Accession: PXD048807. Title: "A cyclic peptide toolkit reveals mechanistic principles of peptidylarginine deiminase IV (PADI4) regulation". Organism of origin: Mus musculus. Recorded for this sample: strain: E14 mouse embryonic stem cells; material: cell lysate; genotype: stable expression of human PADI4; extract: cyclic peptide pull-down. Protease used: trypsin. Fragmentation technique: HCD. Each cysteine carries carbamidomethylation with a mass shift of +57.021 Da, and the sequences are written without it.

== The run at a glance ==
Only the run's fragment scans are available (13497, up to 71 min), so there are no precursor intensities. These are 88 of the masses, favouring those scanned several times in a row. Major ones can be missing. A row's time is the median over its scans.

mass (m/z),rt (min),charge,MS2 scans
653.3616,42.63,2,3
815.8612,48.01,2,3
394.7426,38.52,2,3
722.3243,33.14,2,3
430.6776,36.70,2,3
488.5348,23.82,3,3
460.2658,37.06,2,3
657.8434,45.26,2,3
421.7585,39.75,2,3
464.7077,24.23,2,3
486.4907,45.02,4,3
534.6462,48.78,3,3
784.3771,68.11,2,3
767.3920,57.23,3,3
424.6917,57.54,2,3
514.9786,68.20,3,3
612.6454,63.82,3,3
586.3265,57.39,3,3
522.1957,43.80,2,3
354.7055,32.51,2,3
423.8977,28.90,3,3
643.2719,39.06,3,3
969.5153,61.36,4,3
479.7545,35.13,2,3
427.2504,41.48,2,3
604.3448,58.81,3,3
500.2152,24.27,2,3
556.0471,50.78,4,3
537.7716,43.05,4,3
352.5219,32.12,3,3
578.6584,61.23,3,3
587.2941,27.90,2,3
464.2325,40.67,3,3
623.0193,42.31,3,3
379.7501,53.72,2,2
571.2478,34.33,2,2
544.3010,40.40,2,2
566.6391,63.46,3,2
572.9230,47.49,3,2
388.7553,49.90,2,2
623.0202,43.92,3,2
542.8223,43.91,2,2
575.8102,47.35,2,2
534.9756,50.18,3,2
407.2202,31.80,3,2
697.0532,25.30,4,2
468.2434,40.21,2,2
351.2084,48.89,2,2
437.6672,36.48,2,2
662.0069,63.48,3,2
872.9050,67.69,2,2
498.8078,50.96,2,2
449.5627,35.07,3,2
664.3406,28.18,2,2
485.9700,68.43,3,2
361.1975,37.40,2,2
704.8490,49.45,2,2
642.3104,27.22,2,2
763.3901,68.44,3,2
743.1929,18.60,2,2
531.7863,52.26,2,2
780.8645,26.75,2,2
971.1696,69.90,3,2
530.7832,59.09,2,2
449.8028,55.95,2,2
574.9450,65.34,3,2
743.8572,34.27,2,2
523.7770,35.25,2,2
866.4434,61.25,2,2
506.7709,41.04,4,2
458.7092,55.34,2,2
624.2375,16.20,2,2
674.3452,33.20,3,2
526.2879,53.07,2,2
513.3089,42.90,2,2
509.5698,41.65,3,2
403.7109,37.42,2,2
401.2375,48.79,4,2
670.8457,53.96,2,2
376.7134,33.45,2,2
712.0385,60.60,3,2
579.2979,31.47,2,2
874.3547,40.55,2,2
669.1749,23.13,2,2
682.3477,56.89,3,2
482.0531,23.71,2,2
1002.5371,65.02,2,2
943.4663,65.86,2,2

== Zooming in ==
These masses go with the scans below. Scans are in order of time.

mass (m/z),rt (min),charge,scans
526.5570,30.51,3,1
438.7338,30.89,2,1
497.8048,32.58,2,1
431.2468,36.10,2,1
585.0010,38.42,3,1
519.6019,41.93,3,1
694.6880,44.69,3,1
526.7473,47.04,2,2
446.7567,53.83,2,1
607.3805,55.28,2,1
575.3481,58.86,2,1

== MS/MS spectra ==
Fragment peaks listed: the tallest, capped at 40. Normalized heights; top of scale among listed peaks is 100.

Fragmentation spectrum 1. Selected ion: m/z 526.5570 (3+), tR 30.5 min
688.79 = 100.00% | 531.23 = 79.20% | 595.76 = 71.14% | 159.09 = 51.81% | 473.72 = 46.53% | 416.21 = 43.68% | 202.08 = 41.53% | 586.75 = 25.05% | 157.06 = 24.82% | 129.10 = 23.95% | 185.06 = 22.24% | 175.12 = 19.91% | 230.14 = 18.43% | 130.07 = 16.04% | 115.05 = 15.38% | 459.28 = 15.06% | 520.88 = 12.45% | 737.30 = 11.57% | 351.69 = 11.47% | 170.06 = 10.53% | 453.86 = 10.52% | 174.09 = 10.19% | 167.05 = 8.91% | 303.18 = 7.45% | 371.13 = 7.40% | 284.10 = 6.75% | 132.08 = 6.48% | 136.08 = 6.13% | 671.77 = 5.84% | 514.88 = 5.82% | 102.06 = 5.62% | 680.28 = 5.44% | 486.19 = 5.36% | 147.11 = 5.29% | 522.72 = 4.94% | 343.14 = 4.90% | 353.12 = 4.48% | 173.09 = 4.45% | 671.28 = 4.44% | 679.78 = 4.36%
Annotation: immonium E (102.06) | immonium W (159.09) | a2 (174.09) | y1 (175.12) | b2-17 (185.06) | b2 (202.08) | y3^2+ (230.14) | y2 (303.18) | y5^2+ (351.69) | b3-17 (371.13) | y6^2+ (416.21) | y3 (459.28) | y7^2+ (473.72) | precursor-17^3+ (520.88) | y8-17^2+ (522.72) | y8^2+ (531.23) | y9-18^2+ (586.75) | y9^2+ (595.76) | y10-18^2+ (679.78) | y10-17^2+ (680.28) | y10^2+ (688.79) | y11-17^2+ (737.30)
Hits:
#1 SNWEDDEQDRQR | high, 99%

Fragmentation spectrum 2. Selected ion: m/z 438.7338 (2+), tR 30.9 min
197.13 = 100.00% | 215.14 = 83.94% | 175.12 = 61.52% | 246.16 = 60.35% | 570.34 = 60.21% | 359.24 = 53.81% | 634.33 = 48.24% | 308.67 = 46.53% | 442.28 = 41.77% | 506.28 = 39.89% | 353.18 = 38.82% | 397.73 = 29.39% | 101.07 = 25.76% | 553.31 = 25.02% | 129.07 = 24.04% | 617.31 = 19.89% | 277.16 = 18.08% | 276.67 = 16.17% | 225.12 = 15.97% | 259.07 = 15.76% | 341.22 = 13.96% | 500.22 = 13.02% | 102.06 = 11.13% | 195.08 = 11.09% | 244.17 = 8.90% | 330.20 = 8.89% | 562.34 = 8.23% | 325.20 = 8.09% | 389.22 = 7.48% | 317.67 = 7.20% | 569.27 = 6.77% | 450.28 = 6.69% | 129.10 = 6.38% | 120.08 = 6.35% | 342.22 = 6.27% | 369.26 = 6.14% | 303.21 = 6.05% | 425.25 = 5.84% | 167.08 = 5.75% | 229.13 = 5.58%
Annotation: immonium Q (101.07) | a1 (102.06) | y1 (175.12) | a2 (215.14) | b2-18 (225.12) | y2-17 (229.13) | y2 (246.16) | y5^2+ (317.67) | y3-17 (342.22) | b3-18 (353.18) | y3 (359.24) | y4-64 (442.28) | b4-18 (500.22) | y4 (506.28) | y5-64 (570.34) | y5-17 (617.31) | y5 (634.33)
Hits:
#1 EIQM[+15.9949]LAR | high, 99%

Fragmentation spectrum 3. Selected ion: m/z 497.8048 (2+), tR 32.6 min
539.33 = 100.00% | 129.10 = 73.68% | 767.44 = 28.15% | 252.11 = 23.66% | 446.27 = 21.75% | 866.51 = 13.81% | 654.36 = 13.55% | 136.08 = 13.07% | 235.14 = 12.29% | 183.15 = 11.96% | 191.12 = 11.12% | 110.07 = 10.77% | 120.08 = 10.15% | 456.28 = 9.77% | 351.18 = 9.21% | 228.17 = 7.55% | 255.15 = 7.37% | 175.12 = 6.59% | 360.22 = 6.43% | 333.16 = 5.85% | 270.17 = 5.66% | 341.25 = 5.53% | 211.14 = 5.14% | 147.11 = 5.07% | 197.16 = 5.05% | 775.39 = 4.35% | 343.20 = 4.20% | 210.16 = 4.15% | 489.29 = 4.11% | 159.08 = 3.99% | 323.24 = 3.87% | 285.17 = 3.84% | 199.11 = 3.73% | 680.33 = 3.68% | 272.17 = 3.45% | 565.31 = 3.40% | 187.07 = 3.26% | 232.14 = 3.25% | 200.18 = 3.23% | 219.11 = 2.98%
Annotation: y1 (175.12) | a2 (200.18) | b2-18 (210.16) | b2-17 (211.14) | b2 (228.17) | y2-17 (255.15) | y5^2+ (270.17) | y2 (272.17) | b3-18 (323.24) | b3 (341.25) | b4 (456.28) | precursor-17^2+ (489.29) | y5 (539.33) | y6 (654.36) | y7 (767.44) | y8 (866.51)
Hits:
#1 KVIDPVAPR | high, 99%

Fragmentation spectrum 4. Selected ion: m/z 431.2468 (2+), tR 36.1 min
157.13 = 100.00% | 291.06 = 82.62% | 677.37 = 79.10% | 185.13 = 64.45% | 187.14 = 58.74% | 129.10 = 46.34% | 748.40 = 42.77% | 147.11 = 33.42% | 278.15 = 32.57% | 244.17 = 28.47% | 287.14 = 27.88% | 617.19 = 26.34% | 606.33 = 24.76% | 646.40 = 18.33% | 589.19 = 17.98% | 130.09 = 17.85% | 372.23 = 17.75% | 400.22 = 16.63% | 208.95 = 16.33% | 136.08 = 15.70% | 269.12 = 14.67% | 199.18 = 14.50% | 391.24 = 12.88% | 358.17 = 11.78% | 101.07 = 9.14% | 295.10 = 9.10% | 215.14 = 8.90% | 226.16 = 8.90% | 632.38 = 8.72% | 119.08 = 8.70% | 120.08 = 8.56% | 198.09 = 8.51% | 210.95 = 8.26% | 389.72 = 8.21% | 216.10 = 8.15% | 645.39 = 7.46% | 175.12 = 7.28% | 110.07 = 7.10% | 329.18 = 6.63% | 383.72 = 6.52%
Annotation: y1-18 (129.10) | y1-17 (130.09) | y1 (147.11) | a2 (157.13) | b2 (185.13) | internal-AGS-18 (198.09) | internal-AGS (216.10) | y2 (278.15) | internal-AAGS (287.14) | internal-GSAI (329.18) | a5 (372.23) | y3 (391.24) | b5 (400.22) | y6 (606.33) | y7 (677.37) | y8 (748.40)
Hits:
#1 LAAGSAIMK | high, 99%

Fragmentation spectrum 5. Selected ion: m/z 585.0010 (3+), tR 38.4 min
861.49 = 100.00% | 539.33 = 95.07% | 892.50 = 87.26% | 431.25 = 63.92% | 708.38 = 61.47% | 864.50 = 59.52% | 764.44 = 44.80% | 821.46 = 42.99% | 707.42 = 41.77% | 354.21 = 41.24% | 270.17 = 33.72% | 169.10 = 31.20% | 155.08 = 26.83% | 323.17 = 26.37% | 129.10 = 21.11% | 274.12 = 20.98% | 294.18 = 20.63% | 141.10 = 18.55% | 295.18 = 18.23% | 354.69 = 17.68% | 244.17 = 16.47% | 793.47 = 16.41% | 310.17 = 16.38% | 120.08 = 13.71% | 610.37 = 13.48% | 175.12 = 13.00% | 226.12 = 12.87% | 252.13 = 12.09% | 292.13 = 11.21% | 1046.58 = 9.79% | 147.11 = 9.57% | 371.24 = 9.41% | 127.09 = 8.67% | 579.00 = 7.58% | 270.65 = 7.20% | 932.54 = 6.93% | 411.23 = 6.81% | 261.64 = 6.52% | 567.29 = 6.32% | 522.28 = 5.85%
Annotation: internal-PG-28 (127.09) | internal-PA-28 (141.10) | internal-PG (155.08) | internal-PA (169.10) | y1 (175.12) | internal-QP (226.12) | internal-PGP (252.13) | b5-18^2+ (261.64) | y5^2+ (270.17) | b5^2+ (270.65) | b6-18^2+ (310.17) | internal-APGP (323.17) | y7^2+ (354.21) | y3 (371.24) | b8^2+ (411.23) | y9^2+ (431.25) | b5-18 (522.28) | y5 (539.33) | precursor-18^3+ (579.00) | y6 (610.37) | y7 (707.42) | b7 (708.38) | y8 (764.44) | a8 (793.47) | b8 (821.46) | y9 (861.49) | a9 (864.50) | b9 (892.50) | y10 (932.54) | b11 (1046.58)
Hits:
#1 RGQPTPALAPGPAPAPVR | high, 99%

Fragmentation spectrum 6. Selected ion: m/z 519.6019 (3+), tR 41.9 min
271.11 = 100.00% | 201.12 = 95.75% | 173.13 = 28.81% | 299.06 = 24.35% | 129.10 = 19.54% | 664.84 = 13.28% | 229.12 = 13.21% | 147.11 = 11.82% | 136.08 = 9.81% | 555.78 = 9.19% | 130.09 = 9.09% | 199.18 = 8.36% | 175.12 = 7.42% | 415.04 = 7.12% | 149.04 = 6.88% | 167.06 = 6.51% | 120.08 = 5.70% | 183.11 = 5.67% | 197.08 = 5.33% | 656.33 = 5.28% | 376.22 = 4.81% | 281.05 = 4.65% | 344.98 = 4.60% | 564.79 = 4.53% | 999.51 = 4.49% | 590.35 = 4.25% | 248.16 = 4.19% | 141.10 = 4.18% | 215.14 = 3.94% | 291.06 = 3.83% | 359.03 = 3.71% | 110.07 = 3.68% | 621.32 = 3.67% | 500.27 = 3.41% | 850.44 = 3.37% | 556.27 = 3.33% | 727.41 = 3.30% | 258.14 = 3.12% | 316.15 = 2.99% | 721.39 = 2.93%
Annotation: immonium H (110.07) | y1-18 (129.10) | y1-17 (130.09) | y1 (147.11) | a2 (201.12) | internal-TL (215.14) | b2 (229.12) | y2-17 (258.14) | b3 (316.15) | y3 (376.22) | y9^2+ (500.27) | y10-18^2+ (555.78) | y10-17^2+ (556.27) | y10^2+ (564.79) | y5 (590.35) | y11^2+ (621.32) | y12-17^2+ (656.33) | y12^2+ (664.84) | y13^2+ (721.39) | y6 (727.41) | y9 (999.51)
Hits:
#1 DLSLENGTHTLTQK | high, 99%

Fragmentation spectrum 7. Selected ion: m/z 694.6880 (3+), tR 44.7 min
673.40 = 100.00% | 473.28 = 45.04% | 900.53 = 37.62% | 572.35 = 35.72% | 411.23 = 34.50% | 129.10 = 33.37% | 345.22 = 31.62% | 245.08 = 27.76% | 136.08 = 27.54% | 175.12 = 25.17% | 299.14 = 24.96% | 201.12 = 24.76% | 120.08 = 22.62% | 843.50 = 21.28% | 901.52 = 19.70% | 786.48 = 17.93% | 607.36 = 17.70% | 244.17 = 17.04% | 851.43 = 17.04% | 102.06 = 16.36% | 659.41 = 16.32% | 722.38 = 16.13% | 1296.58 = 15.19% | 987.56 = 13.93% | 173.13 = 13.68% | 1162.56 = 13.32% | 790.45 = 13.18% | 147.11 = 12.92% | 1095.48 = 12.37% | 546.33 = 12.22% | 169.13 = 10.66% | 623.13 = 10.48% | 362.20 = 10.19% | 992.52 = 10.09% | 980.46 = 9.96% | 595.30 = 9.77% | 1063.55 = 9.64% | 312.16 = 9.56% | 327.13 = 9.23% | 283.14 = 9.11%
Annotation: immonium E (102.06) | internal-TV-28 (173.13) | y1 (175.12) | internal-TV (201.12) | internal-DE (245.08) | internal-GGPA (283.14) | internal-PVD (312.16) | y3 (345.22) | b5 (411.23) | y4 (473.28) | y5 (572.35) | b7 (607.36) | y6 (673.40) | b8 (722.38) | y7 (786.48) | y8 (843.50) | b9 (851.43) | y9 (900.53) | b10 (980.46) | y10 (987.56) | b14 (1296.58)
Hits:
#1 KGGPAPVDEEDSGGLTVQGLR | high, 99%

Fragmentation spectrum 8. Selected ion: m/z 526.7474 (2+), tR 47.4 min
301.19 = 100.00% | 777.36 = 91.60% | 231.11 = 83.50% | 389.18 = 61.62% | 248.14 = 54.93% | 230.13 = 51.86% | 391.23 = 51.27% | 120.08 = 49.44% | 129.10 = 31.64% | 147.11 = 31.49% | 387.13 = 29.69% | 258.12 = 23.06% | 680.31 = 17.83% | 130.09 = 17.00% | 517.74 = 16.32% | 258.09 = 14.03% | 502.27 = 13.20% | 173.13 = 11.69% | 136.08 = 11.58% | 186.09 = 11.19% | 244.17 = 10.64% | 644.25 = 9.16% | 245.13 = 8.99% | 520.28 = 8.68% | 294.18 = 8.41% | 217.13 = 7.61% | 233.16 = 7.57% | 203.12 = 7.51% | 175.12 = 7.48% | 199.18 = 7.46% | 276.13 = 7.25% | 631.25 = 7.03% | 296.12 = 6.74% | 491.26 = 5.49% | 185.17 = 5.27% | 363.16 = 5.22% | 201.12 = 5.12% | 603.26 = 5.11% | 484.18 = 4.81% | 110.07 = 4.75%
Annotation: immonium F (120.08) | y1-18 (129.10) | y1-17 (130.09) | y1 (147.11) | internal-FP-28 (217.13) | internal-FP (245.13) | a2 (248.14) | internal-PC (258.09) | b2-18 (258.12) | b2 (276.13) | y2 (294.18) | internal-PCE (387.13) | y6^2+ (389.18) | y3 (391.23) | internal-PCEP (484.18) | y4-18 (502.27) | precursor-18^2+ (517.74) | y4 (520.28) | internal-PCEPF (631.25) | b5-18 (644.25) | y5 (680.31) | y6 (777.36)
Hits:
#1 QFPCEPFK | high, 99%

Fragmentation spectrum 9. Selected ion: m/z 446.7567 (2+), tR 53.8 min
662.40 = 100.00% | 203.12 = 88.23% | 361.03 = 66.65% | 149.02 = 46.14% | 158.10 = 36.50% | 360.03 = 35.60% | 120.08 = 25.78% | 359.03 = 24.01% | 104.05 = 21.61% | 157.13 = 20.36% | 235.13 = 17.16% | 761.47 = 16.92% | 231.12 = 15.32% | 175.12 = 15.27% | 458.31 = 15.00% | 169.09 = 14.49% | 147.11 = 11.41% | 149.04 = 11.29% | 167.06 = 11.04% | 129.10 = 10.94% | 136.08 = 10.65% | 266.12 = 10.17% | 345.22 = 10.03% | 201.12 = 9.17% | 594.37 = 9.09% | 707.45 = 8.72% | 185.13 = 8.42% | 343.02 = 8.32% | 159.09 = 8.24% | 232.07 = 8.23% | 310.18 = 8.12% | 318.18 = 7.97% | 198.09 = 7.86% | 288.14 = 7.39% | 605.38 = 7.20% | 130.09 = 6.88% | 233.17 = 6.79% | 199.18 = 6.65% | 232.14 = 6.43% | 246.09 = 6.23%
Annotation: immonium M (104.05) | immonium F (120.08) | y1 (175.12) | a2 (203.12) | b2 (231.12) | y2 (232.14) | b3 (288.14) | internal-GFI (318.18) | y3 (345.22) | y4 (458.31) | y5 (605.38) | y6 (662.40) | y7 (761.47)
Hits:
#1 MVGFIIGR | high, 99%

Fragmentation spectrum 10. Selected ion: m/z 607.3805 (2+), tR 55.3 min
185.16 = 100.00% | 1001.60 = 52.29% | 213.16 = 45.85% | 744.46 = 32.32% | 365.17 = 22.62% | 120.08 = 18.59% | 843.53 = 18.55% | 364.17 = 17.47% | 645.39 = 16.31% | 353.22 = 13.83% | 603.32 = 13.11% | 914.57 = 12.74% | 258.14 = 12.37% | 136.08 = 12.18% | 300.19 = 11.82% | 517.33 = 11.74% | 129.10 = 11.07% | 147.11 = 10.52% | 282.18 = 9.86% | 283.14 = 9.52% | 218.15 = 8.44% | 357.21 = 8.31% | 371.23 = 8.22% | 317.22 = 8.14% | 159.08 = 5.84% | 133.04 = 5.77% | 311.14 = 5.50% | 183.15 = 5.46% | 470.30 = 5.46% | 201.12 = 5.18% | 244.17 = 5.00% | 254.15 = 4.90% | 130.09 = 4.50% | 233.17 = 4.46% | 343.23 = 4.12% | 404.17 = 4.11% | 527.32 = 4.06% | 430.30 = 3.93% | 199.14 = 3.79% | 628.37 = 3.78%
Annotation: y1-18 (129.10) | y1-17 (130.09) | y1 (147.11) | internal-SA (159.08) | a2 (185.16) | internal-VV (199.14) | y2-17 (201.12) | b2 (213.16) | y2 (218.15) | internal-SAV (258.14) | b3-18 (282.18) | b3 (300.19) | y3 (317.22) | a4 (343.23) | b4-18 (353.22) | internal-SAVV (357.21) | b4 (371.23) | y4 (430.30) | b5 (470.30) | y5 (517.33) | y6-17 (628.37) | y6 (645.39) | y7 (744.46) | y8 (843.53) | y9 (914.57) | y10 (1001.60)
Hits:
#1 VLSAVVQSLVAK | high, 99%

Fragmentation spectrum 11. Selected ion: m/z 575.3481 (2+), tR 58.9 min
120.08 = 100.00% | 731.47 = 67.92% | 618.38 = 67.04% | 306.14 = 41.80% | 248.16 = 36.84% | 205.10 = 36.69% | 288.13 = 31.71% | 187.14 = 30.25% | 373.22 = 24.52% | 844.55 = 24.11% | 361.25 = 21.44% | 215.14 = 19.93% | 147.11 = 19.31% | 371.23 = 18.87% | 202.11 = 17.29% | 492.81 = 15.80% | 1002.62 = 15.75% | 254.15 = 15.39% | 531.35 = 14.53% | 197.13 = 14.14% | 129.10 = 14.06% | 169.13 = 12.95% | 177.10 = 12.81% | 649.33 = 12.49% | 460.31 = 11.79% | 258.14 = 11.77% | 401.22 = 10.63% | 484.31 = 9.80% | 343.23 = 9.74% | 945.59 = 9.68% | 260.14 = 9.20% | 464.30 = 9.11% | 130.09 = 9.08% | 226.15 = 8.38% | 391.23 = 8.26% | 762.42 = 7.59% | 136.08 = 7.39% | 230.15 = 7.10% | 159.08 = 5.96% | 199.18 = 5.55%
Annotation: immonium F (120.08) | y1-18 (129.10) | y1-17 (130.09) | y1 (147.11) | internal-GT (159.08) | a2 (177.10) | internal-TL-28 (187.14) | internal-TL-18 (197.13) | b2 (205.10) | internal-TL (215.14) | y2-18 (230.15) | y2 (248.16) | internal-SAV (258.14) | b3-18 (288.13) | b3 (306.14) | y3-18 (343.23) | y3 (361.25) | internal-LSAV (371.23) | b4-18 (401.22) | y4 (460.31) | y9-18^2+ (464.30) | y10-18^2+ (492.81) | y5 (531.35) | y6 (618.38) | y7 (731.47) | y8 (844.55) | y10 (1002.62)
Hits:
#1 FGTLLSAVITK | high, 99%

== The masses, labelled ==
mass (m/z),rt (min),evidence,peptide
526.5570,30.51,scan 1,SNWEDDEQDRQR
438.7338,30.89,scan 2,EIQM[+15.9949]LAR
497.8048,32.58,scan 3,KVIDPVAPR
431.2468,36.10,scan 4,LAAGSAIMK
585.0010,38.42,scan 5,RGQPTPALAPGPAPAPVR
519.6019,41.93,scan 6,DLSLENGTHTLTQK
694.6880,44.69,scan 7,KGGPAPVDEEDSGGLTVQGLR
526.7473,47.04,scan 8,QFPCEPFK
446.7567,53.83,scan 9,MVGFIIGR
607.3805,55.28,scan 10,VLSAVVQSLVAK
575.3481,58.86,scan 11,FGTLLSAVITK